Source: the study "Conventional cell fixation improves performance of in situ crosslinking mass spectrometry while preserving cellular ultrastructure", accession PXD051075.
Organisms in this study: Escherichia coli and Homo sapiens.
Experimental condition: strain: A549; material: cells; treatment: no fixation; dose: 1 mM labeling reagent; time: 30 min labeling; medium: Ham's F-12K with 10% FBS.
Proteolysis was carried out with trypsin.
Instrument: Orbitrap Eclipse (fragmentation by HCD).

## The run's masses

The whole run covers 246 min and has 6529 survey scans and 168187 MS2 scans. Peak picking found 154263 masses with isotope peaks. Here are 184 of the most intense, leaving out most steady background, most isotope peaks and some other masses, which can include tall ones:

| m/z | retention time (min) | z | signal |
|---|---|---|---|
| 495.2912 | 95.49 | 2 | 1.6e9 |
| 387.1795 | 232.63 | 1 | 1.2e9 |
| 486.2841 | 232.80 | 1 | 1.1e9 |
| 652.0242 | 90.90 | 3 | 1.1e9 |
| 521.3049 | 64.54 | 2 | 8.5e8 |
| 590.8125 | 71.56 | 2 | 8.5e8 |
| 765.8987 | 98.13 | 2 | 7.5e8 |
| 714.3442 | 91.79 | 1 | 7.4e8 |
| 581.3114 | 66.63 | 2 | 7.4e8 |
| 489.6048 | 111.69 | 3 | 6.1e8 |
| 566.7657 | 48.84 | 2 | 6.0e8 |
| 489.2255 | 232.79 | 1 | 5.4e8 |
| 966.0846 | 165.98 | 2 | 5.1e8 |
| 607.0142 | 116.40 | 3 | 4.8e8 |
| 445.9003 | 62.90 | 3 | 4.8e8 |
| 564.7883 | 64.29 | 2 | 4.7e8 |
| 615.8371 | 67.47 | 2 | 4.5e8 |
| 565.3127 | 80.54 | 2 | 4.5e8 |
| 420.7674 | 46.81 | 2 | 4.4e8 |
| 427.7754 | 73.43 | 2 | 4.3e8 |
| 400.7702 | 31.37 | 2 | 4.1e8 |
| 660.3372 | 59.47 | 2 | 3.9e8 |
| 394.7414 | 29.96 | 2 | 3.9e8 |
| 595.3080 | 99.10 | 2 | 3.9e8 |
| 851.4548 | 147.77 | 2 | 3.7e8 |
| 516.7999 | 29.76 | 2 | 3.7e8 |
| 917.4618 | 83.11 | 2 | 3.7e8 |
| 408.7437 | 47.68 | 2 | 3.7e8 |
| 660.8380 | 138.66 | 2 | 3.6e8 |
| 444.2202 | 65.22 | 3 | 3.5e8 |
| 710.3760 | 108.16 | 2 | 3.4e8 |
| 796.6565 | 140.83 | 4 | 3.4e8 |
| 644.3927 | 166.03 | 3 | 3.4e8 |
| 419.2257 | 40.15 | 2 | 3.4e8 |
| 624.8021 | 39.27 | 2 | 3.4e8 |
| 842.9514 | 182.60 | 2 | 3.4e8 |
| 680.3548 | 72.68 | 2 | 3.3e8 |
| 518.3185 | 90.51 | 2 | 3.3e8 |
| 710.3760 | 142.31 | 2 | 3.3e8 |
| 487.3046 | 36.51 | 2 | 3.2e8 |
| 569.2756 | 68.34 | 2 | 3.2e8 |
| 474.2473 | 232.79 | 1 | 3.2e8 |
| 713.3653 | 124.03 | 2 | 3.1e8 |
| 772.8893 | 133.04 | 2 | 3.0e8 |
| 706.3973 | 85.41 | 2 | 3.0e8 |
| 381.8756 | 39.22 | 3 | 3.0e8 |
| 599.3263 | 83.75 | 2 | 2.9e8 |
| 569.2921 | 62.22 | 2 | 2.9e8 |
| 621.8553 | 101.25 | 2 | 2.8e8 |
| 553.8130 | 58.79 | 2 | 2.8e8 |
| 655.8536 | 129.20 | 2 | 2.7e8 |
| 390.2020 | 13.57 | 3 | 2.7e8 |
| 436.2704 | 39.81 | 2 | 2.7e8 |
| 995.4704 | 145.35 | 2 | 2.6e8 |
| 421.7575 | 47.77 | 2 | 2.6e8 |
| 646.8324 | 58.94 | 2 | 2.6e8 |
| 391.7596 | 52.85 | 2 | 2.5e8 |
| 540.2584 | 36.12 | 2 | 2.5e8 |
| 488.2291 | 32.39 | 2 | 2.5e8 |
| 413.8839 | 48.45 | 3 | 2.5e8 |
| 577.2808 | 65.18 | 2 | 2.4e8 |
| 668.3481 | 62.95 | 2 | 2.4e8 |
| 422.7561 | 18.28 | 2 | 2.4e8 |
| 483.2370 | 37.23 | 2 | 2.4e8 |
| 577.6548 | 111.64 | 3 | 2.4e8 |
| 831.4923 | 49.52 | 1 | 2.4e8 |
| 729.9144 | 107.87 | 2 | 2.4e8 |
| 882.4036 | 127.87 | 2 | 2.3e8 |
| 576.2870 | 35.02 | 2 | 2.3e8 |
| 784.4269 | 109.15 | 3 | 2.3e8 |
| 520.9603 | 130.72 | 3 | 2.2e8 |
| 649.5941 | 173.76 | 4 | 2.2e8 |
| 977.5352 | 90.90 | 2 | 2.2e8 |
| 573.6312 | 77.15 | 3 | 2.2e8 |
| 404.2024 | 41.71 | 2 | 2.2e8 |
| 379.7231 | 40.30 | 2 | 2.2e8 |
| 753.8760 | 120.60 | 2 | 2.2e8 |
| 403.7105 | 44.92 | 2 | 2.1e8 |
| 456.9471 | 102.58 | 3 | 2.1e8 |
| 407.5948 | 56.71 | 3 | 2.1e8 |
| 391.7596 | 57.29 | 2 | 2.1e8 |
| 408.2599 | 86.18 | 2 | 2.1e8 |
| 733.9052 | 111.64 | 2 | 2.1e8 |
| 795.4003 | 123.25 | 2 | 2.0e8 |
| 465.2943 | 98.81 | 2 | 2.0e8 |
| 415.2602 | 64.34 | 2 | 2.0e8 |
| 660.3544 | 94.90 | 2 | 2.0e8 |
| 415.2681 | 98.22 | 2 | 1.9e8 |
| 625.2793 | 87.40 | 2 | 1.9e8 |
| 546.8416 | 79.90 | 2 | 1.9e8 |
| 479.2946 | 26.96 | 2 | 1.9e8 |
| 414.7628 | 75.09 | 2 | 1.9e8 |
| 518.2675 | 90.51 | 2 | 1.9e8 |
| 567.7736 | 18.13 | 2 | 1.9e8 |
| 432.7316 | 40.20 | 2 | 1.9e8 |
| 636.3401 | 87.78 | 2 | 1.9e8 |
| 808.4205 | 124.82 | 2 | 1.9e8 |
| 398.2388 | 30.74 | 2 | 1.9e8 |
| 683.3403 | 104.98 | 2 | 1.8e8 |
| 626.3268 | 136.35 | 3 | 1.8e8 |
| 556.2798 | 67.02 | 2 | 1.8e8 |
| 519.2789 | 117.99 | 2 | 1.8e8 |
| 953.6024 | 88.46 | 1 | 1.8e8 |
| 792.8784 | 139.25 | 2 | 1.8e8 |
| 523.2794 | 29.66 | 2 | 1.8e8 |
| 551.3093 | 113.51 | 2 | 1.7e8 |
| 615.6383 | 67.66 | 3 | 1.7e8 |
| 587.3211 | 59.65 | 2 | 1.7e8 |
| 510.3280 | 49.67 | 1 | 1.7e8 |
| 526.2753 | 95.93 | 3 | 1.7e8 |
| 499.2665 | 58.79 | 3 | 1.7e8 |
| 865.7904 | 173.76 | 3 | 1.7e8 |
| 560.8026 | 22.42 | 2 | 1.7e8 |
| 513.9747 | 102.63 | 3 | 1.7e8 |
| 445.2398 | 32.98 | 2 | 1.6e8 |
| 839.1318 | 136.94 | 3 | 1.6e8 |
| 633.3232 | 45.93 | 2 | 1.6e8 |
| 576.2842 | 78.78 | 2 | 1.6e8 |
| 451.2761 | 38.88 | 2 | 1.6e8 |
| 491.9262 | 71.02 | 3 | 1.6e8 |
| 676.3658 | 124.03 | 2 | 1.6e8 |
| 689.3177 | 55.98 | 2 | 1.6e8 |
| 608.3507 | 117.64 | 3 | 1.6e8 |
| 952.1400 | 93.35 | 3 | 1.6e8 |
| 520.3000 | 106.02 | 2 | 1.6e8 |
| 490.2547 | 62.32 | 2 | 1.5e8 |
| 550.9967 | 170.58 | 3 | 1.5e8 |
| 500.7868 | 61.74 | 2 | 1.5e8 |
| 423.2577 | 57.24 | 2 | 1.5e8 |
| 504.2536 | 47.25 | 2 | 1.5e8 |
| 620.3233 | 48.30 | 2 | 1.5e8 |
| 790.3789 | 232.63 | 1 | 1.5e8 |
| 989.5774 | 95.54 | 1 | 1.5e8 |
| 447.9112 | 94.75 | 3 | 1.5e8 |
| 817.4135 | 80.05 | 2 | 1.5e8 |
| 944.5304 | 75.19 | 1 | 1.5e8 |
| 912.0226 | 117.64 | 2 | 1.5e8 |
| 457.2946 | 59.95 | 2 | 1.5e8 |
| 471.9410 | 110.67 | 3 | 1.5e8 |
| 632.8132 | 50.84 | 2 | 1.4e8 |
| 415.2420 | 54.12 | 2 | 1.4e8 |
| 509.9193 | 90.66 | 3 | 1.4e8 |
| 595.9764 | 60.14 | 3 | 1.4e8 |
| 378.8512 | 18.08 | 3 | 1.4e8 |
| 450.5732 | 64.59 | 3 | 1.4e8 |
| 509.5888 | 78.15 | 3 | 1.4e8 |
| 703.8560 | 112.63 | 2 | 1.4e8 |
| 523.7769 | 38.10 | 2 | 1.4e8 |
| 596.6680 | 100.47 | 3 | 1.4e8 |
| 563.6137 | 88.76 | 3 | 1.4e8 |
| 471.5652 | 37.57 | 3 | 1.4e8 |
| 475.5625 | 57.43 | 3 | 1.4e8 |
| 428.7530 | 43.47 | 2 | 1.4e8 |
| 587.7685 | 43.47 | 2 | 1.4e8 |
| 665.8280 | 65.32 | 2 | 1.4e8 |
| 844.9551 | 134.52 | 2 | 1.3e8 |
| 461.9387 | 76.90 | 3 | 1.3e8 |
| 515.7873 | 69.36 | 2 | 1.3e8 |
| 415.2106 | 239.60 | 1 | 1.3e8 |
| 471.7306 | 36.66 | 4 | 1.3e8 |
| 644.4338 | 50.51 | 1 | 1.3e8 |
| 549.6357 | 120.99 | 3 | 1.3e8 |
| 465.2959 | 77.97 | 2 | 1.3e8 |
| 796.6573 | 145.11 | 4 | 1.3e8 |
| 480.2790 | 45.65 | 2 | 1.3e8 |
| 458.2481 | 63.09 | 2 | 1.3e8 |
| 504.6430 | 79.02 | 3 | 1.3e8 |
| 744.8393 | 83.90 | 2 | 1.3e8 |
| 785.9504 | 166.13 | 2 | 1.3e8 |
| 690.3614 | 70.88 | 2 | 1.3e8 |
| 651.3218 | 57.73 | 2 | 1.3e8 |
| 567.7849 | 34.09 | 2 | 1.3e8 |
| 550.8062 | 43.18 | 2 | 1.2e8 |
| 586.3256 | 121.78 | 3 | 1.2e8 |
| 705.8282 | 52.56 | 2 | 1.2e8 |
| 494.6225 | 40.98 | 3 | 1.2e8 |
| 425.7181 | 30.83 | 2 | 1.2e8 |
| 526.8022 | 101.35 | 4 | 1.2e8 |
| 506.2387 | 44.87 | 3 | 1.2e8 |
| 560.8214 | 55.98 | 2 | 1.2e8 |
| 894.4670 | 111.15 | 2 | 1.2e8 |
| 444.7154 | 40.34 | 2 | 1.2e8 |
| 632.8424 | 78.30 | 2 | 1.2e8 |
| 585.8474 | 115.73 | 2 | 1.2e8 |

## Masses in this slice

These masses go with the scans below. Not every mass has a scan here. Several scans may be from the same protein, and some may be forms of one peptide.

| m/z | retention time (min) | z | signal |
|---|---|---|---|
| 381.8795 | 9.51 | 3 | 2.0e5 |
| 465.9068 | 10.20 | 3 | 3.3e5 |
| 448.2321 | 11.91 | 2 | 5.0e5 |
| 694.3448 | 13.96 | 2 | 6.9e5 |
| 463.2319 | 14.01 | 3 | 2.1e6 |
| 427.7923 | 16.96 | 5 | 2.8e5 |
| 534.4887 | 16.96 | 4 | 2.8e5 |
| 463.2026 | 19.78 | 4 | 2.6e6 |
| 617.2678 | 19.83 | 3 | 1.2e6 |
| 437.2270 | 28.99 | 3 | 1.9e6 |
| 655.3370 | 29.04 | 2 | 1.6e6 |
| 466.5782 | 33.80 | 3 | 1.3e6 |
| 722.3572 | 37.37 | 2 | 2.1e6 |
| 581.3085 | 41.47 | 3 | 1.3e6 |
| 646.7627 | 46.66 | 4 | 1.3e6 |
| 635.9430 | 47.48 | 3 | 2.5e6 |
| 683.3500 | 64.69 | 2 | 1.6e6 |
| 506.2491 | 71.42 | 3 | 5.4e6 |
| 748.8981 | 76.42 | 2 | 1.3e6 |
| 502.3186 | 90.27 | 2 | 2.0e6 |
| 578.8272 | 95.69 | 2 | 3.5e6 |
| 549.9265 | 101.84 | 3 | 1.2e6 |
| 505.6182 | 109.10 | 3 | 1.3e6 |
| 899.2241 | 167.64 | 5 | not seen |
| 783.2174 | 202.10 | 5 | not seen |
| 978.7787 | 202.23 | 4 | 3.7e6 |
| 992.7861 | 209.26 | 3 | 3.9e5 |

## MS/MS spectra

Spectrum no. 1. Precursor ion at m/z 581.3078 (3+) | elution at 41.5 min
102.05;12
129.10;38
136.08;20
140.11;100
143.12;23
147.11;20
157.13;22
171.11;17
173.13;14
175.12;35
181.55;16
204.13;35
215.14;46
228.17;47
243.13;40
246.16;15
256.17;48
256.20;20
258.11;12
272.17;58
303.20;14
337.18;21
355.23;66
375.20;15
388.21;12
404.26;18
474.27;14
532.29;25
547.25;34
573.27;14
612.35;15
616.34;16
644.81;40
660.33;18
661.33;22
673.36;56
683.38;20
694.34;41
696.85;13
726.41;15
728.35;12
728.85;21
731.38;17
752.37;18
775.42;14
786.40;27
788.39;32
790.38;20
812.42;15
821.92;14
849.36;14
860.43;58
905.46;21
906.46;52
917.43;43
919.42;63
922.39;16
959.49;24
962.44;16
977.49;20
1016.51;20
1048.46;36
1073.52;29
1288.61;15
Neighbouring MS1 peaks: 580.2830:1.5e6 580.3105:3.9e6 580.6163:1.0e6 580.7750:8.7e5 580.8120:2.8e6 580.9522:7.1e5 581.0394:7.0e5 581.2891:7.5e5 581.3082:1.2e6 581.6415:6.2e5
Peptide call: VAK[+56.0262]VSQGVEDGPDTKR [0.90]
Marked peaks:
| m/z | ion |
|---|---|
| 102.05 | Imm-E |
| 143.12 | a2 |
| 171.11 | b2 |
| 175.12 | y1 |
| 337.18 | y6(2+) |
| 355.23 | b3 |
| 404.26 | y3 |
| 616.34 | y5 |
| 644.81 | y12(2+) |
| 673.36 | y6 |
| 694.34 | y13(2+) |
| 726.41 | b7 |
| 786.40 | y14(2+) |
| 788.39 | y7 |
| 821.92 | y15(2+) |
| 917.43 | y8 |
| 1073.52 | y10 |
| 1288.61 | y12 |

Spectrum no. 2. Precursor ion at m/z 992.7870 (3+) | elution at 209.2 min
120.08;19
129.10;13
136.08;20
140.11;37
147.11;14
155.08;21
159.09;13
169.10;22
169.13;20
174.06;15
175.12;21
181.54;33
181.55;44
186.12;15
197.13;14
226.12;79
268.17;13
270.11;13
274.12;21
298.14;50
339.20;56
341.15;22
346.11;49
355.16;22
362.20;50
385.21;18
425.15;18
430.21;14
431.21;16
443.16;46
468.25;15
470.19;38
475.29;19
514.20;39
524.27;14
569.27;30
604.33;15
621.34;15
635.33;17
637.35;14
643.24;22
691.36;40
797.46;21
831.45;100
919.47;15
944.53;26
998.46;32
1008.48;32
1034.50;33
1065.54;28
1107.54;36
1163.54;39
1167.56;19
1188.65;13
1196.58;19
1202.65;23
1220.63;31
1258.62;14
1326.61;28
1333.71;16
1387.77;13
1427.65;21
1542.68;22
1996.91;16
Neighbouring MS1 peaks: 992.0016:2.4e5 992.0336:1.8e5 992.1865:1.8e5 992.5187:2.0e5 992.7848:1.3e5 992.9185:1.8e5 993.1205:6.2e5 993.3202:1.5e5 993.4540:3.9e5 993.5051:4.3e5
Peptide call: [+42.0106]-MDGPAEPQIPGLWDTYEDDISEISQK [0.99]
Marked peaks:
| m/z | ion |
|---|---|
| 129.10 | y1-18 |
| 136.08 | Imm-Y |
| 147.11 | y1 |
| 159.09 | Imm-W |
| 174.06 | b1 |
| 226.12 | GPA internal |
| 268.17 | IPG internal |
| 270.11 | DGP internal |
| 298.14 | PAE internal |
| 339.20 | PQI internal |
| 341.15 | DGPA internal |
| 346.11 | b3 |
| 355.16 | EPQ internal |
| 362.20 | y3 |
| 425.15 | b4-18 |
| 443.16 | b4 |
| 475.29 | y4 |
| 514.20 | b5 |
| 569.27 | PGLWD internal |
| 604.33 | y5 |
| 643.24 | b6 |
| 691.36 | y6 |
| 919.47 | y8 |
| 998.46 | y17(2+) |
| 1034.50 | y9 |
| 1163.54 | y10 |
| 1167.56 | y20(2+) |
| 1326.61 | y11 |
| 1427.65 | y12 |
| 1542.68 | y13 |

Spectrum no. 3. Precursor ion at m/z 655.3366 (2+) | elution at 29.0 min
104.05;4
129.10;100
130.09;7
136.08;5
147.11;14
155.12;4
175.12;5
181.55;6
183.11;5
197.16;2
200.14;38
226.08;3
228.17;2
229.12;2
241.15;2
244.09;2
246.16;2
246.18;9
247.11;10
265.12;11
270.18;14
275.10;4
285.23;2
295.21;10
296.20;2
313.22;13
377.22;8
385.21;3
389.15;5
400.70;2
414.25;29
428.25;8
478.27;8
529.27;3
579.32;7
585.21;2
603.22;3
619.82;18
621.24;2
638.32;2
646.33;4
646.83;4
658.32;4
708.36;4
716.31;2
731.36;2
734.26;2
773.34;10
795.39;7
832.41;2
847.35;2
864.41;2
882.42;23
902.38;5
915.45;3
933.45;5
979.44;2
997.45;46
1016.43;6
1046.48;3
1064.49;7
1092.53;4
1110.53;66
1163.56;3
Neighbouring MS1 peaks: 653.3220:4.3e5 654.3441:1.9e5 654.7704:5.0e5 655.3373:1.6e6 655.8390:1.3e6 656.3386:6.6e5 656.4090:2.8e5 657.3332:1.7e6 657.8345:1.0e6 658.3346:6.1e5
Peptide call: AKLDSSETTMVK [0.99]
Marked peaks:
| m/z | ion |
|---|---|
| 104.05 | Imm-M |
| 129.10 | y1-18 |
| 130.09 | y1-17 |
| 147.11 | y1 |
| 183.11 | b2-17 |
| 200.14 | b2 |
| 228.17 | y2-18 |
| 229.12 | LD internal |
| 246.18 | y2 |
| 285.23 | a3 |
| 295.21 | b3-18 |
| 296.20 | b3-17 |
| 313.22 | b3 |
| 377.22 | y3 |
| 428.25 | b4 |
| 478.27 | y4 |
| 579.32 | y5 |
| 619.82 | y11(2+) |
| 646.33 | prec-18(2+) |
| 646.83 | prec-17(2+) |
| 708.36 | y6 |
| 731.36 | b7 |
| 795.39 | y7 |
| 832.41 | b8 |
| 864.41 | y8-18 |
| 882.42 | y8 |
| 915.45 | b9-18 |
| 933.45 | b9 |
| 979.44 | y9-18 |
| 997.45 | y9 |
| 1046.48 | b10-18 |
| 1064.49 | b10 |
| 1092.53 | y10-18 |
| 1110.53 | y10 |
| 1163.56 | b11 |

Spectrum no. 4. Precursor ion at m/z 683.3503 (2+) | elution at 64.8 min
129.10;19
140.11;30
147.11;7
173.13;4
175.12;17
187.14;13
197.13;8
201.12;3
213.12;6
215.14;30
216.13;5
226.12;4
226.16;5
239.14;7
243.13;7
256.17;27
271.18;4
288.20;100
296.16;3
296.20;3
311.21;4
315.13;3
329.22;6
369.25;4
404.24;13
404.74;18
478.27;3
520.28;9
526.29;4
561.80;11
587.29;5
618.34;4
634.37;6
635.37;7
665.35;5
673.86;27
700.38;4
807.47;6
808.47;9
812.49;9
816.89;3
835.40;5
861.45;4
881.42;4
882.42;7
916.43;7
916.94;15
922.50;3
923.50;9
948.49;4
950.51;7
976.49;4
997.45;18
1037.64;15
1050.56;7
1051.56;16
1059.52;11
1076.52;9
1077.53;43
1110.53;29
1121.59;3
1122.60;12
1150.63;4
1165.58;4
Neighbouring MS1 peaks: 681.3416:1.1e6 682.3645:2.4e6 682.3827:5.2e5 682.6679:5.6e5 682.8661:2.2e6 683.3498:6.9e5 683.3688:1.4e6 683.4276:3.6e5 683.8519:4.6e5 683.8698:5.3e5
Peptide call: AK[+56.0262]LDSSETTMVK [0.40] / something unlisted [0.60]
Marked peaks:
| m/z | ion |
|---|---|
| 129.10 | y1-18 |
| 147.11 | y1 |
| 239.14 | b2-17 |
| 256.17 | b2 |
| 369.25 | b3 |
| 478.27 | y4 |
| 882.42 | y8 |
| 997.45 | y9 |
| 1110.53 | y10 |

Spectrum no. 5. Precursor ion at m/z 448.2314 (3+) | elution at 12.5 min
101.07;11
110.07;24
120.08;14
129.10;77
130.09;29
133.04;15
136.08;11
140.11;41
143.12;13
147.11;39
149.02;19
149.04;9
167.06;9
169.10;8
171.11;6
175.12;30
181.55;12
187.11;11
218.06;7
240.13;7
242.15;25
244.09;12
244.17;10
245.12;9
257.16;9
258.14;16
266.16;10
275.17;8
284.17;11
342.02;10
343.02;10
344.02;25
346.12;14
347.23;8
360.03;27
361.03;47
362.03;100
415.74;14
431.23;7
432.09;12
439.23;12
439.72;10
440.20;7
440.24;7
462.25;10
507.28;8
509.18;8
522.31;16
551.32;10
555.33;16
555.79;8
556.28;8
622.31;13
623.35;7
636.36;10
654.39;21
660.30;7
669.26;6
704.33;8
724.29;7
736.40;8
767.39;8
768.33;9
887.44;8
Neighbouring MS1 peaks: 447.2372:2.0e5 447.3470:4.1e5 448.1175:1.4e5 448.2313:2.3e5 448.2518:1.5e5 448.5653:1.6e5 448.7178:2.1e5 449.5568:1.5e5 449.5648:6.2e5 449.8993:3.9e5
Peptide call: VDQIC[+57.0215]HKN[+0.9840]SIK [0.98]
Marked peaks:
| m/z | ion |
|---|---|
| 101.07 | Imm-Q |
| 110.07 | Imm-H |
| 129.10 | y1-18 |
| 130.09 | y1-17 |
| 133.04 | Imm-C(cam) |
| 147.11 | y1 |
| 187.11 | a2 |
| 347.23 | y3 |
| 462.25 | y4 |
| 555.79 | y9-18(2+) |
| 556.28 | y9-17(2+) |
| 622.31 | y10(2+) |
| 887.44 | y7 |

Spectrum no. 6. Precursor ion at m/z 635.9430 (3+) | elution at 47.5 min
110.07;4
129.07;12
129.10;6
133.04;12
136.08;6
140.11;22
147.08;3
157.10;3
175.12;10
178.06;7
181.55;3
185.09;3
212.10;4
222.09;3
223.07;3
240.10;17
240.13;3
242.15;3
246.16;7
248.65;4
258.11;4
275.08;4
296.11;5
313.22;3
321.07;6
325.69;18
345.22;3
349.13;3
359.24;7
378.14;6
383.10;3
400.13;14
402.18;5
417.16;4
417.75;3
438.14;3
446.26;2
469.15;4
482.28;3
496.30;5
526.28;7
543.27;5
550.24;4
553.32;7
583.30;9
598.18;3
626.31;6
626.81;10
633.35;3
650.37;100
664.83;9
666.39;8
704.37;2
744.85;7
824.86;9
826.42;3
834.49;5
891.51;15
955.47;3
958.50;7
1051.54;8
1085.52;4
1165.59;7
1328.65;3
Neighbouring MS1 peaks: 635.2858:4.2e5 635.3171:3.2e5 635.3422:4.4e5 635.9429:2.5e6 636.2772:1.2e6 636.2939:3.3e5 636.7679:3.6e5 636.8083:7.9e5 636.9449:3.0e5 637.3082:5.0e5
Peptide call: EQC[+57.0215]C[+57.0215]YNC[+57.0215]GK[+56.0262]PGHLAR [0.90]
Marked peaks:
| m/z | ion |
|---|---|
| 110.07 | Imm-H |
| 133.04 | Imm-C(cam) |
| 136.08 | Imm-Y |
| 175.12 | y1 |
| 240.10 | b2-18 |
| 242.15 | GK[+56.0262] internal |
| 246.16 | y2 |
| 248.65 | y4(2+) |
| 258.11 | b2 |
| 275.08 | NC[+57.0215] internal |
| 321.07 | C[+57.0215]C[+57.0215] internal |
| 325.69 | y6(2+) |
| 359.24 | y3 |
| 400.13 | b3-18 |
| 402.18 | C[+57.0215]GK[+56.0262] internal |
| 417.75 | y7(2+) |
| 438.14 | C[+57.0215]YN internal |
| 446.26 | y8(2+) |
| 496.30 | y4 |
| 526.28 | y9(2+) |
| 550.24 | y13(3+) |
| 553.32 | y5 |
| 583.30 | y10(2+) |
| 598.18 | C[+57.0215]C[+57.0215]YN internal |
| 633.35 | y6-17 |
| 650.37 | y6 |
| 664.83 | y11(2+) |
| 744.85 | y12(2+) |
| 824.86 | y13(2+) |
| 834.49 | y7 |
| 891.51 | y8 |
| 1051.54 | y9 |
| 1165.59 | y10 |
| 1328.65 | y11 |

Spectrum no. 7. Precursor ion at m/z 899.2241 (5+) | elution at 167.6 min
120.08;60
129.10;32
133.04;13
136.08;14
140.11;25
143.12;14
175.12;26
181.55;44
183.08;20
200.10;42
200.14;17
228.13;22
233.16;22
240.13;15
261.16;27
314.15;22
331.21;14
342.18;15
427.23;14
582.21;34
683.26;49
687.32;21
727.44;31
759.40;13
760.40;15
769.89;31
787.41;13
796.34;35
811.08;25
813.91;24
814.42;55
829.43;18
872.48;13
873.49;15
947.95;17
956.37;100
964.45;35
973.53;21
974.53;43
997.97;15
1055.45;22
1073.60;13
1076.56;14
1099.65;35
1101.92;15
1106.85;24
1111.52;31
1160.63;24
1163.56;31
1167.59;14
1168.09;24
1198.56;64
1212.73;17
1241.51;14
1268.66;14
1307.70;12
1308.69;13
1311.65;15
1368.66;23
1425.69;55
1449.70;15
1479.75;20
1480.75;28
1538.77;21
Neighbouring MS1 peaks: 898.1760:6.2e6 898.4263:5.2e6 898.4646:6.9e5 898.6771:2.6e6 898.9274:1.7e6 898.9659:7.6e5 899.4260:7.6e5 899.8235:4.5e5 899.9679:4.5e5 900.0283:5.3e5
Peptide call: AQNLNPMVDVKVDTEDIEKKPESFFTQFDAVC[+57.0215]LTC[+57.0215]C[+57.0215]SR [0.90]
Marked peaks:
| m/z | ion |
|---|---|
| 120.08 | Imm-F |
| 133.04 | Imm-C(cam) |
| 175.12 | y1 |
| 183.08 | b2-17 |
| 200.10 | b2 |
| 314.15 | b3 |
| 342.18 | NLN internal |
| 427.23 | b4 |
| 582.21 | y4 |
| 683.26 | y5 |
| 796.34 | y6 |
| 956.37 | y7 |
| 997.97 | b18-17(2+) |
| 1055.45 | y8 |
| 1241.51 | y10 |

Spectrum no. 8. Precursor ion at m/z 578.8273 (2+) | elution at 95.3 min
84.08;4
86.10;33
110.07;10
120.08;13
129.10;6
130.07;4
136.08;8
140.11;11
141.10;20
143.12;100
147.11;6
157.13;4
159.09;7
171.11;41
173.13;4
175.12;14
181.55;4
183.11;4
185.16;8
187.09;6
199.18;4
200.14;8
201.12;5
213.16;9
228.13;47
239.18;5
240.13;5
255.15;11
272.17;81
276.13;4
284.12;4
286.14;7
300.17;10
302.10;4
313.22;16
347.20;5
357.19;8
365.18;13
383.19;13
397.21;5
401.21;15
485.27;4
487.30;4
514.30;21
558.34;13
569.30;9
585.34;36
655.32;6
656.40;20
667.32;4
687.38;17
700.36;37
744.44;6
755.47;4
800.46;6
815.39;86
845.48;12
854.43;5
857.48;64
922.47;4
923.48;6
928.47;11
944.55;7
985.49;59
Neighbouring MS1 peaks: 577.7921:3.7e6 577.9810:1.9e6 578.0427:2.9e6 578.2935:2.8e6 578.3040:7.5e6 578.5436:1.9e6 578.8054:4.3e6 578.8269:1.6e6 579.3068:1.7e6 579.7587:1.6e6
Peptide call: LWGLEAQK[+56.0262]R [0.90]
Marked peaks:
| m/z | ion |
|---|---|
| 86.10 | Imm-L/I |
| 159.09 | Imm-W |
| 175.12 | y1 |
| 272.17 | a2 |
| 300.17 | b2 |
| 357.19 | b3 |
| 487.30 | y3 |
| 558.34 | y4 |
| 687.38 | y5 |
| 800.46 | y6 |
| 857.48 | y7 |

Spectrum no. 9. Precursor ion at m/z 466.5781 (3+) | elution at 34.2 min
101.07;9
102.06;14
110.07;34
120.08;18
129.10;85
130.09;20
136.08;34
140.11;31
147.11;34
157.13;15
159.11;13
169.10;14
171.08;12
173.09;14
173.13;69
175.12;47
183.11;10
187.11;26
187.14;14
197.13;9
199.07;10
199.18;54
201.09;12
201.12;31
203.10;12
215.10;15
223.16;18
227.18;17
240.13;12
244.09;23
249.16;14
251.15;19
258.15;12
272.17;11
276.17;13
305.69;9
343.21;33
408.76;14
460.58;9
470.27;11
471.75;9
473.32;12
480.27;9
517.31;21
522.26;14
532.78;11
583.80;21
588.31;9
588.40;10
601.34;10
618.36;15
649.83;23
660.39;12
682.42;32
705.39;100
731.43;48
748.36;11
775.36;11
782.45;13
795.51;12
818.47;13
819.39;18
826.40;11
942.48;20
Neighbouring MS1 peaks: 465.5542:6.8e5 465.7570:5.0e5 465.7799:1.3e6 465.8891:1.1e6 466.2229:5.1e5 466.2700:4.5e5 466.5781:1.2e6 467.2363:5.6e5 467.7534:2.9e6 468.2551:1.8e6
Compared with scan 5, this peptide measures about 55.04 Da heavier. Shared peaks include that scan's y1. Shifted by that mass, divided by the ion's charge: that scan's y7 to 942.48, y10(2+) to 649.83.
Peptide call: VDQIC[+57.0215]HK[+56.0262]NSIK [0.70] / something unlisted [0.30]
Marked peaks:
| m/z | ion |
|---|---|
| 101.07 | Imm-Q |
| 110.07 | Imm-H |
| 129.10 | y1-18 |
| 130.09 | y1-17 |
| 147.11 | y1 |
| 187.11 | a2 |
| 215.10 | b2 |
| 460.58 | prec-18(3+) |
| 471.75 | y7(2+) |
| 583.80 | y9-17(2+) |
| 649.83 | y10(2+) |
| 782.45 | y6 |
| 942.48 | y7 |

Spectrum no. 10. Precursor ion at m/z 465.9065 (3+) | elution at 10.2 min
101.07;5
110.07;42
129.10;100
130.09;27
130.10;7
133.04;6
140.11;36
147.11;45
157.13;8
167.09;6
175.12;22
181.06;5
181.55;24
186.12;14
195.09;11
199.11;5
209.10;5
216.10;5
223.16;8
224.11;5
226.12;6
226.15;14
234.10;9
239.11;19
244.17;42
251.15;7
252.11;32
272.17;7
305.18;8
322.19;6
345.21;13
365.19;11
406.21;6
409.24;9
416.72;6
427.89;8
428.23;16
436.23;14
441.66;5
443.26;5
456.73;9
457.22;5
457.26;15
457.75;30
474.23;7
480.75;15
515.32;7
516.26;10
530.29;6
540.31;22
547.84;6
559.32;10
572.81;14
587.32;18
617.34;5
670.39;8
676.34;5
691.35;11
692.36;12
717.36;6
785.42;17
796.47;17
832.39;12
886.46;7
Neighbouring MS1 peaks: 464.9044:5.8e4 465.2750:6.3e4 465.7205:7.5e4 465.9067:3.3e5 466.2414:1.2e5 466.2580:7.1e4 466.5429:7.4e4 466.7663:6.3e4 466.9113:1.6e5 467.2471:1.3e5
Peptide call: GGHIAKDC[+57.0215]K[+56.0262]EPK [0.90]
Marked peaks:
| m/z | ion |
|---|---|
| 110.07 | Imm-H |
| 129.10 | y1-18 |
| 130.09 | y1-17 |
| 133.04 | Imm-C(cam) |
| 147.11 | y1 |
| 224.11 | a3 |
| 226.15 | y2-18 |
| 234.10 | b3-18 |
| 244.17 | y2 |
| 252.11 | b3 |
| 322.19 | HIA internal |
| 365.19 | b4 |
| 427.89 | y10(3+) |
| 436.23 | b5 |
| 480.75 | y7(2+) |
| 516.26 | y8(2+) |
| 572.81 | y9(2+) |
| 717.36 | y5 |
| 832.39 | y6 |

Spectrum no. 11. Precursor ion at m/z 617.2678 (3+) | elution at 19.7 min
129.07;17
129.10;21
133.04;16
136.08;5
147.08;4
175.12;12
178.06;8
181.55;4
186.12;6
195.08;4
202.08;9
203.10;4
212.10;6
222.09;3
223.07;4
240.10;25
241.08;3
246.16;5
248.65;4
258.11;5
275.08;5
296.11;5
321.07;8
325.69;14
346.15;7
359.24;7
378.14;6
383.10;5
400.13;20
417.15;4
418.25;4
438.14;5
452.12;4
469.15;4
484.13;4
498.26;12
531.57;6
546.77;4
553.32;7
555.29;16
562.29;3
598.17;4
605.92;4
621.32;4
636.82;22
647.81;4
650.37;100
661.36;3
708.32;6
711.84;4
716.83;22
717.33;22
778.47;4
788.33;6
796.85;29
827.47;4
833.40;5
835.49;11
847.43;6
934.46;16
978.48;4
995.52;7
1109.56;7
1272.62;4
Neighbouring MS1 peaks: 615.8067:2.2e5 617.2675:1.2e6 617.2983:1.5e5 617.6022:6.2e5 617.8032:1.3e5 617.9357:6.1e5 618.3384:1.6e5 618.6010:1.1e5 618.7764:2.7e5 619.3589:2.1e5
Against scan 6, this peptide measures about 56.03 Da lighter. Recurring here: scan 6's b2, y1, y2, y3, y4(2+), y5, y6 and y6(2+). Moved by the same mass, divided by the ion's charge: that scan's y7 to 778.47, y8 to 835.49, y8(2+) to 418.25, y9 to 995.52, y9(2+) to 498.26.
Peptide call: EQC[+57.0215]C[+57.0215]YNC[+57.0215]GKPGHLAR [0.99]
Marked peaks:
| m/z | ion |
|---|---|
| 133.04 | Imm-C(cam) |
| 136.08 | Imm-Y |
| 175.12 | y1 |
| 186.12 | GK internal |
| 240.10 | b2-18 |
| 241.08 | b2-17 |
| 246.16 | y2 |
| 248.65 | y4(2+) |
| 258.11 | b2 |
| 275.08 | NC[+57.0215] internal |
| 321.07 | C[+57.0215]C[+57.0215] internal |
| 325.69 | y6(2+) |
| 346.15 | C[+57.0215]GK internal |
| 359.24 | y3 |
| 400.13 | b3-18 |
| 418.25 | y8(2+) |
| 438.14 | C[+57.0215]YN internal |
| 484.13 | C[+57.0215]C[+57.0215]Y internal |
| 498.26 | y9(2+) |
| 531.57 | y13(3+) |
| 546.77 | y10-17(2+) |
| 553.32 | y5 |
| 555.29 | y10(2+) |
| 598.17 | C[+57.0215]C[+57.0215]YN internal |
| 636.82 | y11(2+) |
| 650.37 | y6 |
| 708.32 | y12-17(2+) |
| 716.83 | y12(2+) |
| 717.33 | y12(2+) isotope |
| 778.47 | y7 |
| 788.33 | y13-17(2+) |
| 796.85 | y13(2+) |
| 835.49 | y8 |
| 995.52 | y9 |
| 1109.56 | y10 |
| 1272.62 | y11 |

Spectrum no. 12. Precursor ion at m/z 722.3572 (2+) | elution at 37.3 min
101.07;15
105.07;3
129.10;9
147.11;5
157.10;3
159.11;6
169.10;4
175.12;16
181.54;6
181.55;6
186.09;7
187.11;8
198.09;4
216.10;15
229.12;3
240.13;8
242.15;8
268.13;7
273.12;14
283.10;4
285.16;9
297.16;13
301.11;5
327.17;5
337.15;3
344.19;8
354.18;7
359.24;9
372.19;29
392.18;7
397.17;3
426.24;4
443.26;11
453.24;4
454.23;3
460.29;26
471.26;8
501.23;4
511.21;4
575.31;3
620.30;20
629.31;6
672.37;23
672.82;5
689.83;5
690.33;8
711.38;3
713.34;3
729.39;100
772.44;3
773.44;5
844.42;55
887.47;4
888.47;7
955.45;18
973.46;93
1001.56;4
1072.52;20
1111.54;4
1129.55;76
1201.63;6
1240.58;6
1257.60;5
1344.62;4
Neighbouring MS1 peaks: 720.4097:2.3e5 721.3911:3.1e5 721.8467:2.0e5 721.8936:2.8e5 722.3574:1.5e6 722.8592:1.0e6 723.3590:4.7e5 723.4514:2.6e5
Peptide call: VSQGVEDGPDTK[+56.0262]R [0.90]
Marked peaks:
| m/z | ion |
|---|---|
| 101.07 | Imm-Q |
| 129.10 | GV-28 internal |
| 157.10 | GV internal |
| 159.11 | a2 |
| 169.10 | b2-18 |
| 175.12 | y1 |
| 186.09 | QG internal |
| 187.11 | b2 |
| 198.09 | SQ-18 internal |
| 216.10 | SQ internal |
| 229.12 | VE internal |
| 273.12 | SQG internal |
| 285.16 | QGV internal |
| 297.16 | b3-18 |
| 344.19 | a4 |
| 354.18 | b4-18 |
| 359.24 | y2 |
| 372.19 | b4 |
| 443.26 | y3-17 |
| 453.24 | b5-18 |
| 454.23 | b5-17 |
| 460.29 | y3 |
| 471.26 | b5 |
| 575.31 | y4 |
| 620.30 | y11-18(2+) |
| 629.31 | y11(2+) |
| 672.37 | y5 |
| 672.82 | y12(2+) |
| 711.38 | y6-18 |
| 729.39 | y6 |
| 844.42 | y7 |
| 955.45 | y8-18 |
| 973.46 | y8 |
| 1072.52 | y9 |
| 1111.54 | y10-18 |
| 1129.55 | y10 |
| 1240.58 | y11-17 |
| 1257.60 | y11 |

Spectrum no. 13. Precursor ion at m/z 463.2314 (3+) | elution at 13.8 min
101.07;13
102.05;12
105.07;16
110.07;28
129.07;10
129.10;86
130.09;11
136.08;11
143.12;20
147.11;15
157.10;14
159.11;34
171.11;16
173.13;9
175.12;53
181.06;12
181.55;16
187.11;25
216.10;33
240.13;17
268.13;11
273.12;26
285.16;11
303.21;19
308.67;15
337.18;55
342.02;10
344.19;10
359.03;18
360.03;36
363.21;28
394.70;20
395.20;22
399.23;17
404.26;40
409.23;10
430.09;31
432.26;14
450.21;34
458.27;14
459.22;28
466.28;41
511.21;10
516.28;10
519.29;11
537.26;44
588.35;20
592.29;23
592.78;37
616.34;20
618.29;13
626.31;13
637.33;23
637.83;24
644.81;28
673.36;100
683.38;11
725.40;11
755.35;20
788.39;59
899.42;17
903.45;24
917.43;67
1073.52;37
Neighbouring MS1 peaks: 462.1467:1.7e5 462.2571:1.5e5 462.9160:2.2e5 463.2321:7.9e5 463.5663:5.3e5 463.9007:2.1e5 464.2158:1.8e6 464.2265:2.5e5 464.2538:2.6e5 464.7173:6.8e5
Relative to scan 12, the neutral mass is about 56.03 Da lighter. The peaks in common include scan 12's b2 and y1. Shifted by that mass: scan 12's y2 to 303.21, y3 to 404.26, y4 to 519.29, y5 to 616.34, y6 to 673.36.
Peptide call: VSQGVEDGPDTKR [0.99]
Marked peaks:
| m/z | ion |
|---|---|
| 101.07 | Imm-Q |
| 102.05 | Imm-E |
| 129.10 | GV-28 internal |
| 157.10 | GV internal |
| 159.11 | a2 |
| 175.12 | y1 |
| 187.11 | b2 |
| 216.10 | SQ internal |
| 273.12 | SQG internal |
| 285.16 | QGV internal |
| 303.21 | y2 |
| 308.67 | y5(2+) |
| 337.18 | y6(2+) |
| 394.70 | y7(2+) |
| 404.26 | y3 |
| 450.21 | y8-18(2+) |
| 459.22 | y8(2+) |
| 519.29 | y4 |
| 537.26 | y10(2+) |
| 592.29 | y11-18(2+) |
| 592.78 | y11-17(2+) |
| 616.34 | y5 |
| 644.81 | y12(2+) |
| 673.36 | y6 |
| 788.39 | y7 |
| 899.42 | y8-18 |
| 917.43 | y8 |
| 1073.52 | y10 |

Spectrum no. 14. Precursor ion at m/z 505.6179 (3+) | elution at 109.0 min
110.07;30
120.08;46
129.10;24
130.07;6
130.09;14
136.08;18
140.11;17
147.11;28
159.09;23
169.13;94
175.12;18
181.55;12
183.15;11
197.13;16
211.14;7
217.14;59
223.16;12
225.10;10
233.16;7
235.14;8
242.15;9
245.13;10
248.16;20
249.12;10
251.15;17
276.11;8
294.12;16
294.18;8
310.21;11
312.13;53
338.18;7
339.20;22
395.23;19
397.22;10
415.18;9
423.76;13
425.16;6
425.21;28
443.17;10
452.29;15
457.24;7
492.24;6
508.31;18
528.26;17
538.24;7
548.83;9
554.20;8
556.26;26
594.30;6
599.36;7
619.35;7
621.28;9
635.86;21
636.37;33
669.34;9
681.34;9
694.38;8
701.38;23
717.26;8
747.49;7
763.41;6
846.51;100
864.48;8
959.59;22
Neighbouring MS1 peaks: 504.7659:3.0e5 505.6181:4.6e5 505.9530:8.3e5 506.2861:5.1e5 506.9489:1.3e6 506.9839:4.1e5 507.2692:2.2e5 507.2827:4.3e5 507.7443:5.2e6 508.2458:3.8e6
Peptide call: LMSSHLPIQIFTK [0.99]
Marked peaks:
| m/z | ion |
|---|---|
| 110.07 | Imm-H |
| 120.08 | Imm-F |
| 129.10 | y1-18 |
| 130.09 | y1-17 |
| 147.11 | y1 |
| 183.15 | LP-28 internal |
| 211.14 | LP internal |
| 217.14 | a2 |
| 223.16 | HL-28 internal |
| 225.10 | SH internal |
| 242.15 | IQ internal |
| 245.13 | b2 |
| 248.16 | y2 |
| 249.12 | FT internal |
| 251.15 | HL internal |
| 294.12 | SSH-18 internal |
| 312.13 | SSH internal |
| 338.18 | SHL internal |
| 339.20 | PIQ internal |
| 395.23 | y3 |
| 423.76 | y7(2+) |
| 425.21 | SSHL internal |
| 443.17 | MSSH internal |
| 452.29 | LPIQ internal |
| 508.31 | y4 |
| 528.26 | a5 |
| 538.24 | b5-18 |
| 548.83 | y9(2+) |
| 556.26 | b5 |
| 599.36 | PIQIF internal |
| 619.35 | y5-17 |
| 635.86 | y11(2+) |
| 636.37 | y5 |
| 669.34 | b6 |
| 701.38 | y12(2+) |
| 846.51 | y7 |
| 959.59 | y8 |

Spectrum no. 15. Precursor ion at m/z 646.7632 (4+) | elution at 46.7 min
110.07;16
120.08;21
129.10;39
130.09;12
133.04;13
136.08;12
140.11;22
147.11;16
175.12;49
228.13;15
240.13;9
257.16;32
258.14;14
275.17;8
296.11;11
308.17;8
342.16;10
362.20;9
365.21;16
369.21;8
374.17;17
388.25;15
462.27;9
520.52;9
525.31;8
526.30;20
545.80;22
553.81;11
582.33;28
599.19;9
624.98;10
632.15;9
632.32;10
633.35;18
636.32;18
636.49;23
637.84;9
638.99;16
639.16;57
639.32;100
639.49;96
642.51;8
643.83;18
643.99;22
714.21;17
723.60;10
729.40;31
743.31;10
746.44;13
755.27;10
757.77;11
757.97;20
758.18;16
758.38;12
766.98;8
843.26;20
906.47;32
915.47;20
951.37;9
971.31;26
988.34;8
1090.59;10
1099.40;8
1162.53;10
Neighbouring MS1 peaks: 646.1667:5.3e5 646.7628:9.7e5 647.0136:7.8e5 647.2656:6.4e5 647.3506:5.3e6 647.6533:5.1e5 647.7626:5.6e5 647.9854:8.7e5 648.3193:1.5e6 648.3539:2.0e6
Peptide call: DC[+57.0215]DHADEQKC[+57.0215]YSC[+57.0215]GEFGHIQK [0.99]
Marked peaks:
| m/z | ion |
|---|---|
| 110.07 | Imm-H |
| 120.08 | Imm-F |
| 129.10 | y1-18 |
| 130.09 | y1-17 |
| 133.04 | Imm-C(cam) |
| 136.08 | Imm-Y |
| 147.11 | y1 |
| 257.16 | y2-18 |
| 258.14 | y2-17 |
| 275.17 | y2 |
| 308.17 | GHI internal |
| 342.16 | FGH internal |
| 365.21 | y6(2+) |
| 388.25 | y3 |
| 525.31 | y4 |
| 582.33 | y5 |
| 599.19 | b5 |
| 642.51 | prec-17(4+) |
| 714.21 | b6 |
| 729.40 | y6 |
| 743.31 | y12(2+) |
| 755.27 | b12(2+) |
| 843.26 | b7 |
| 915.47 | y8 |
| 971.31 | b8 |
| 1099.40 | b9 |
| 1162.53 | y10 |

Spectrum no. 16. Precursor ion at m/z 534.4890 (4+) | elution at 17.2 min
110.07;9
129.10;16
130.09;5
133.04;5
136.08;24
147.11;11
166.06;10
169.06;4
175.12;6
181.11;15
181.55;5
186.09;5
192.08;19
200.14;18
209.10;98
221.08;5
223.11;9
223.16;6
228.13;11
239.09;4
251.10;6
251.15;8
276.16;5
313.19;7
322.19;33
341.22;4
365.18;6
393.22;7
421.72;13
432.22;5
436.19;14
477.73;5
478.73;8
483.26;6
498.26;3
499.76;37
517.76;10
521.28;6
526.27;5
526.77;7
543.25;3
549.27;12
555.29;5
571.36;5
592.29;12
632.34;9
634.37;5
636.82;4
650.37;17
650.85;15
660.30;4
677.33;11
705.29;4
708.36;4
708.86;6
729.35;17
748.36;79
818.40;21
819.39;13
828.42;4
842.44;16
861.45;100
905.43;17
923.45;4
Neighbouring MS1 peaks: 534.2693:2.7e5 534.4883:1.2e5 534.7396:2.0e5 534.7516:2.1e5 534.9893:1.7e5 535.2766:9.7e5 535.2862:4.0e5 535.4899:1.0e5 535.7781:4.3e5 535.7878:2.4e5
Relative to scan 11, the neutral mass is about 285.15 Da heavier. The peaks in common include that scan's y1, y6, y9(2+), y10(2+) and y11(2+). Moved by the same mass: that scan's b2 to 543.25 (b4 here).
Peptide call: EREQC[+57.0215]C[+57.0215]YNC[+57.0215]GKPGHLAR [0.90]
Marked peaks:
| m/z | ion |
|---|---|
| 110.07 | Imm-H |
| 133.04 | Imm-C(cam) |
| 136.08 | Imm-Y |
| 175.12 | y1 |
| 498.26 | y9(2+) |
| 543.25 | b4 |
| 555.29 | y10(2+) |
| 636.82 | y11(2+) |
| 650.37 | y6 |
Likely interfering peptide: AHIAQLC[+57.0215]EK (2+), giving y1 147.11, b2 209.10, y2 276.16, b3 322.19, b4 393.22, y3 436.19, b5 521.28, y4 549.27, b6 634.37, y5 677.33, y6 748.36, y7 861.45

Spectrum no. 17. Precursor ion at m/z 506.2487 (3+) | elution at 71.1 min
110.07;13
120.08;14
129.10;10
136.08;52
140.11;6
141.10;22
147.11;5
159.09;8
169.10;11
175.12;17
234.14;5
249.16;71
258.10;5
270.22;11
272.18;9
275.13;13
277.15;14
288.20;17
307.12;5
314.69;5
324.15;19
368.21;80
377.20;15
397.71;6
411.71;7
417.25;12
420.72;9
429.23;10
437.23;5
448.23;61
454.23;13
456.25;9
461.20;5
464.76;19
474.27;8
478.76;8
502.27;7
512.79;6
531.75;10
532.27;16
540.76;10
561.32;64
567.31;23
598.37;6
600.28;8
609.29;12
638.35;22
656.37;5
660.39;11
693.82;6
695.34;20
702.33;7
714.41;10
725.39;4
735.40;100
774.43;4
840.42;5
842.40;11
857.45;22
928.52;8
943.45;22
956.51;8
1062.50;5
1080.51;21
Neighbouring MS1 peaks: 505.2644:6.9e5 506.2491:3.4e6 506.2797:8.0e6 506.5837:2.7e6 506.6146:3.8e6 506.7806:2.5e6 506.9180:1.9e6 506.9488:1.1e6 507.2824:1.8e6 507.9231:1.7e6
Peptide call: no confident match
Seems to contain ions of: KREELSNVLAAMR (3+), giving y1 175.12, y3 377.20, y4 448.23, y5 561.32, b5 656.37, y6 660.39, y7 774.43, b7 857.45, b8 956.51

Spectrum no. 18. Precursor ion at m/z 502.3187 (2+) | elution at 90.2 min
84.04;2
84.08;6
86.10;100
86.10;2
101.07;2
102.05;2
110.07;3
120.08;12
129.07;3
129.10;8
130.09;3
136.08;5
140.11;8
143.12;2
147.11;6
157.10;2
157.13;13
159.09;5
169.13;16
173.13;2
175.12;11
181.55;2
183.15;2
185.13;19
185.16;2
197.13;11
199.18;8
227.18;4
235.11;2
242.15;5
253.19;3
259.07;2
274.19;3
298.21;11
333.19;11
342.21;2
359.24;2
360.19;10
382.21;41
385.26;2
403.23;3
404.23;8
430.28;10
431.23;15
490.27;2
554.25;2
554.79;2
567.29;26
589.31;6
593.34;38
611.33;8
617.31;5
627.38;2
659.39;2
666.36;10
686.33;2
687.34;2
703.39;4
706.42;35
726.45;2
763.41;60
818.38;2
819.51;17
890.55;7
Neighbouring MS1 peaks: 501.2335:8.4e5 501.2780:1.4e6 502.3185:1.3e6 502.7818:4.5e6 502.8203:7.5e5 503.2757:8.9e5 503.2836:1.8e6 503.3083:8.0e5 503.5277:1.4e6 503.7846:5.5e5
Peptide call: LAILYAK[+56.0262]R [0.90]
Marked peaks:
| m/z | ion |
|---|---|
| 86.10 | Imm-L/I |
| 136.08 | Imm-Y |
| 157.13 | a2 |
| 175.12 | y1 |
| 185.13 | b2 |
| 199.18 | IL-28 internal |
| 227.18 | IL internal |
| 235.11 | YA internal |
| 298.21 | b3 |
| 342.21 | y2-17 |
| 359.24 | y2 |
| 430.28 | y3 |
| 593.34 | y4 |
| 627.38 | b6-18 |
| 706.42 | y5 |
| 819.51 | y6 |
| 890.55 | y7 |

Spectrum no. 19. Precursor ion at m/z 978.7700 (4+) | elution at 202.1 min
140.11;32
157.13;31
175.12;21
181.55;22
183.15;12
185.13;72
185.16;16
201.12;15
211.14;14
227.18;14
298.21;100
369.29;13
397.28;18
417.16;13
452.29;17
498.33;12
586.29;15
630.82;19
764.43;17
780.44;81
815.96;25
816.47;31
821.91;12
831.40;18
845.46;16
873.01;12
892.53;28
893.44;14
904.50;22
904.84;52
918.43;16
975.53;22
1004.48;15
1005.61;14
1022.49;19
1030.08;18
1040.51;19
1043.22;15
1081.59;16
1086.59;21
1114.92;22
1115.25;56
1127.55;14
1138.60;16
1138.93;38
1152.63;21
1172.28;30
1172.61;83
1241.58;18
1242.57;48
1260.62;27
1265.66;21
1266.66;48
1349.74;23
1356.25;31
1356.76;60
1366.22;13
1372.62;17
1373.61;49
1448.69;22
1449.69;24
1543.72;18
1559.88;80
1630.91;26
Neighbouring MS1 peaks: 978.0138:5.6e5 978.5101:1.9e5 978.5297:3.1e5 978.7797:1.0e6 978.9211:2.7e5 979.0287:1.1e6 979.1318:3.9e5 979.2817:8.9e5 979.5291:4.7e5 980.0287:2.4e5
Peptide call: AEAEEKTPLLVLDDVELMPRPLLDELHGFLQPQR [0.60] / something unlisted [0.40]
Marked peaks:
| m/z | ion |
|---|---|
| 175.12 | y1 |
| 845.46 | y7 |
| 1366.22 | y23(2+) |

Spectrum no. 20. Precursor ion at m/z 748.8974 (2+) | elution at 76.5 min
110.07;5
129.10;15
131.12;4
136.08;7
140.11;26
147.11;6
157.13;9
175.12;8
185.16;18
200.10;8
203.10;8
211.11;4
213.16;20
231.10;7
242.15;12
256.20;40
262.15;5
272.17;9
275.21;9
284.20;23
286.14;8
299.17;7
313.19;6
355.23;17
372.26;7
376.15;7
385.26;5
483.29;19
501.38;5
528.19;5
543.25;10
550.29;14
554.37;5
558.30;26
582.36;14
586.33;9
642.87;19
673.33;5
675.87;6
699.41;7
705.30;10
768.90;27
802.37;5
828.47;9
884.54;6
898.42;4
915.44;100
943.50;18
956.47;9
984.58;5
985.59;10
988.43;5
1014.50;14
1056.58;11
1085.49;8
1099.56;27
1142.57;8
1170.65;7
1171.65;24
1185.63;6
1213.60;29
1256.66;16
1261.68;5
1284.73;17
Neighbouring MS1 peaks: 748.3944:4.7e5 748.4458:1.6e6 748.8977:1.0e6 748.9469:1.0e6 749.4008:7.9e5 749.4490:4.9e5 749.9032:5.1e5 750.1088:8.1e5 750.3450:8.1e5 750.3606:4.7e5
Peptide call: K[+56.0262]VAQVPLGPEC[+57.0215]SR [0.85] / something unlisted [0.15]
Marked peaks:
| m/z | ion |
|---|---|
| 157.13 | a1 |
| 175.12 | y1 |
| 256.20 | a2 |
| 262.15 | y2 |
| 284.20 | b2 |
| 299.17 | VAQ internal |
| 355.23 | b3 |
| 483.29 | b4 |
| 554.37 | a5 |
| 582.36 | b5 |
| 705.30 | y6 |
| 898.42 | y8-17 |
| 915.44 | y8 |
| 1014.50 | y9 |
| 1142.57 | y10 |
| 1213.60 | y11 |

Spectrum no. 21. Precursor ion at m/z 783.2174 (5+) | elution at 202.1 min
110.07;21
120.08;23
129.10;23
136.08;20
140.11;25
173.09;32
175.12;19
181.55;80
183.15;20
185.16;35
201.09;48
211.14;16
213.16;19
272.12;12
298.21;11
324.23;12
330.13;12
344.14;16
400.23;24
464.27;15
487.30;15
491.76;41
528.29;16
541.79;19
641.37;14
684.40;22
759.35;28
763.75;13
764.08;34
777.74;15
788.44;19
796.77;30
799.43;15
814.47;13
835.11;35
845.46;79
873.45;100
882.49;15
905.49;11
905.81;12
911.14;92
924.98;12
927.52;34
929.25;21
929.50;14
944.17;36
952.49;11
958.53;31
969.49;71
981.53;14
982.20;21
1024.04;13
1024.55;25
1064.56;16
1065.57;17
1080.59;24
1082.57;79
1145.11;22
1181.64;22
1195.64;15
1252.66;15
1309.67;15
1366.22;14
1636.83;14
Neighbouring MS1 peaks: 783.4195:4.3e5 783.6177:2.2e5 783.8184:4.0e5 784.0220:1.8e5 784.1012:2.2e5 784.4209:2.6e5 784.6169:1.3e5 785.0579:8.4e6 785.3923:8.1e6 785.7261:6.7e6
Peptide call: AEAEEKTPLLVLDDVELMPRPLLDELHGFLQPQR [0.99]
Marked peaks:
| m/z | ion |
|---|---|
| 110.07 | Imm-H |
| 120.08 | Imm-F |
| 173.09 | a2 |
| 175.12 | y1 |
| 183.15 | PL-28 internal |
| 185.16 | LV-28 internal |
| 201.09 | b2 |
| 211.14 | PL internal |
| 213.16 | LV internal |
| 272.12 | b3 |
| 324.23 | PLL internal |
| 330.13 | EAE internal |
| 344.14 | LDD internal |
| 400.23 | y3 |
| 491.76 | y8(2+) |
| 528.29 | y4 |
| 541.79 | b10(2+) |
| 641.37 | y5 |
| 759.35 | b7 |
| 763.75 | y19(3+) |
| 764.08 | y19(3+) isotope |
| 788.44 | y6 |
| 796.77 | y20(3+) |
| 835.11 | y21(3+) |
| 845.46 | y7 |
| 873.45 | y22(3+) |
| 911.14 | y23(3+) |
| 924.98 | b17-17(2+) |
| 944.17 | y24(3+) |
| 958.53 | y16(2+) |
| 969.49 | b9 |
| 1024.04 | y17(2+) |
| 1024.55 | y17(2+) isotope |
| 1064.56 | b10-18 |
| 1065.57 | b10-18 isotope |
| 1080.59 | y18(2+) |
| 1082.57 | b10 |
| 1145.11 | y19(2+) |
| 1181.64 | b11 |
| 1309.67 | y22(2+) |
| 1366.22 | y23(2+) |

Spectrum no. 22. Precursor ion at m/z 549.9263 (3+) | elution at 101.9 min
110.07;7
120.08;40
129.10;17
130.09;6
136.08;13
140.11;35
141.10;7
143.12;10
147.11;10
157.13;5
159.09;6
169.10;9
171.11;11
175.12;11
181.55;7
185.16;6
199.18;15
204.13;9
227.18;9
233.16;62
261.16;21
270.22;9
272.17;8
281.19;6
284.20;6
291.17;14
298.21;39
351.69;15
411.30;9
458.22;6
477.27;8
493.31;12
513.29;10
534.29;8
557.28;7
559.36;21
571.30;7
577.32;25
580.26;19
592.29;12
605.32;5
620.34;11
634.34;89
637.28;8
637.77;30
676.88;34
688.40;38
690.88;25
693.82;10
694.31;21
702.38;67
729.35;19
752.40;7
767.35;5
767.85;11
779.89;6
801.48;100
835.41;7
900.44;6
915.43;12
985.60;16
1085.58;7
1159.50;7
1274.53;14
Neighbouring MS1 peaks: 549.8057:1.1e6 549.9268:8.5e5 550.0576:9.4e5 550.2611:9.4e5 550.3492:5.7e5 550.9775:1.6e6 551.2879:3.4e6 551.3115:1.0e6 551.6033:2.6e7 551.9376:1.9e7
Peptide call: KPENSEC[+57.0215]DATAK[+56.0262]NK [0.40] / something unlisted [0.60]
Marked peaks:
| m/z | ion |
|---|---|
| 129.10 | y1-18 |
| 130.09 | y1-17 |
| 147.11 | y1 |
| 169.10 | b3-18(2+) |
| 261.16 | y2 |
| 688.40 | y6 |
| 694.31 | b12(2+) |

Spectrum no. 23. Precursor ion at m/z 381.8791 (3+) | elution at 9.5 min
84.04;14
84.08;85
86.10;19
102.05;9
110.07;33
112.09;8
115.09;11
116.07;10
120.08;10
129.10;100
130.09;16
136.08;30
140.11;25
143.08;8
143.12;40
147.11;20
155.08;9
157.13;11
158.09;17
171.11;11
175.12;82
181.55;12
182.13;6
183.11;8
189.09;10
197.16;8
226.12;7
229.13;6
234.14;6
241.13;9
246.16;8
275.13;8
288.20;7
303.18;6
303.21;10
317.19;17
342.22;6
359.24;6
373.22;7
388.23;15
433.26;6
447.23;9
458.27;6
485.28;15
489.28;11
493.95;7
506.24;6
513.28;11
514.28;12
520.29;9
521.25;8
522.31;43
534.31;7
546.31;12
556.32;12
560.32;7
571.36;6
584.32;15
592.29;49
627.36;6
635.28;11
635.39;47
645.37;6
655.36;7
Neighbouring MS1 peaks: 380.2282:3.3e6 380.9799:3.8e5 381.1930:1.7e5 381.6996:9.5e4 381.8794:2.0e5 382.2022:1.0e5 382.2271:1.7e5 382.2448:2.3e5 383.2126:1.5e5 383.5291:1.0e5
Peptide call: TRPSAAATAAAR [0.99]
Marked peaks:
| m/z | ion |
|---|---|
| 112.09 | Imm-R-17 |
| 158.09 | y1-17 |
| 175.12 | y1 |
| 229.13 | y2-17 |
| 241.13 | b2-17 |
| 246.16 | y2 |
| 317.19 | y3 |
| 388.23 | y4 |
| 485.28 | a5 |
| 489.28 | y5 |
| 513.28 | b5 |
| 556.32 | a6 |
| 560.32 | y6 |
| 584.32 | b6 |
| 627.36 | a7 |
| 655.36 | b7 |

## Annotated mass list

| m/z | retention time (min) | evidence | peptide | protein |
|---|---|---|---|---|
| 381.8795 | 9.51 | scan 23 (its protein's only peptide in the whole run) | TRPSAAATAAAR | NOM1 (rests on one peptide) |
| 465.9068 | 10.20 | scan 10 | GGHIAKDC[+57.0215]K[+56.0262]EPK | CNBP |
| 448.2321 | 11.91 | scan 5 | VDQIC[+57.0215]HKN[+0.9840]SIK | SAE1 |
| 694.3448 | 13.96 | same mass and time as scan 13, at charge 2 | VSQGVEDGPDTKR | SAE1 |
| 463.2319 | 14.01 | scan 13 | VSQGVEDGPDTKR | SAE1 |
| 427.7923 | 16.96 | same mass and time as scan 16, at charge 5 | EREQC[+57.0215]C[+57.0215]YNC[+57.0215]GKPGHLAR | CNBP |
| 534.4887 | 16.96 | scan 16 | EREQC[+57.0215]C[+57.0215]YNC[+57.0215]GKPGHLAR | CNBP |
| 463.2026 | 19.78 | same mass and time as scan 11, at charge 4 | EQC[+57.0215]C[+57.0215]YNC[+57.0215]GKPGHLAR | CNBP |
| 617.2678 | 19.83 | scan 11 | EQC[+57.0215]C[+57.0215]YNC[+57.0215]GKPGHLAR | CNBP |
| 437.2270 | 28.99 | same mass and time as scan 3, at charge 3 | AKLDSSETTMVK | SAE1 |
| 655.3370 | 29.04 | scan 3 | AKLDSSETTMVK | SAE1 |
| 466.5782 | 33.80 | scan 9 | VDQIC[+57.0215]HK[+56.0262]NSIK (uncertain) | SAE1, if the peptide is right |
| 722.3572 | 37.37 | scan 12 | VSQGVEDGPDTK[+56.0262]R | SAE1 |
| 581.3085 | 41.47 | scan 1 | VAK[+56.0262]VSQGVEDGPDTKR | SAE1 |
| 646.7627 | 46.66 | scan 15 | DC[+57.0215]DHADEQKC[+57.0215]YSC[+57.0215]GEFGHIQK | CNBP |
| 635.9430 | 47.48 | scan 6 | EQC[+57.0215]C[+57.0215]YNC[+57.0215]GK[+56.0262]PGHLAR | CNBP |
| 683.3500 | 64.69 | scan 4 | AK[+56.0262]LDSSETTMVK (only a guess) | SAE1, if the peptide is right |
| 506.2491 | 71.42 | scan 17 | unlabelled | - |
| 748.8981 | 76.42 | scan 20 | K[+56.0262]VAQVPLGPEC[+57.0215]SR | GPC1 |
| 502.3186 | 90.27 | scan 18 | LAILYAK[+56.0262]R | ST13P5 (or a close relative) |
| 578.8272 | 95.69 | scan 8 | LWGLEAQK[+56.0262]R | SAE1 |
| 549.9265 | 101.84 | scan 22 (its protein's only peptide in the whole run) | KPENSEC[+57.0215]DATAK[+56.0262]NK (only a guess) | SORT1, if the peptide is right (rests on one peptide) |
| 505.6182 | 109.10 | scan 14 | LMSSHLPIQIFTK | SULT2B1 |
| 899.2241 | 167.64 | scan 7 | AQNLNPMVDVKVDTEDIEKKPESFFTQFDAVC[+57.0215]LTC[+57.0215]C[+57.0215]SR | SAE1 |
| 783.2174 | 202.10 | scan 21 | AEAEEKTPLLVLDDVELMPRPLLDELHGFLQPQR | TOR4A |
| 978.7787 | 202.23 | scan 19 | AEAEEKTPLLVLDDVELMPRPLLDELHGFLQPQR (uncertain) | TOR4A, if the peptide is right |
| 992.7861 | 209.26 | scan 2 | [+42.0106]-MDGPAEPQIPGLWDTYEDDISEISQK | SULT2B1 |

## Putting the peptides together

- Scans 1, 3, 5, 7, 8, 12 and 13: 6 peptides of SUMO-activating enzyme subunit 1 (SAE1, Q9UBE0). These scans cover residues 25-33, 99-136, 142-152 and 181-208 of its 346 residues. Scans 4 and 9 may belong here too.
- Scans 2 and 14: 2 peptides of Sulfotransferase 2B1 (SULT2B1, O00204). These scans cover residues 1-26 and 121-133 of its 365 residues.
- Scans 6, 10, 11, 15 and 16: 4 peptides of CCHC-type zinc finger nucleic acid binding protein (CNBP, P62633). These scans cover residues 80-91 and 93-130 of its 177 residues.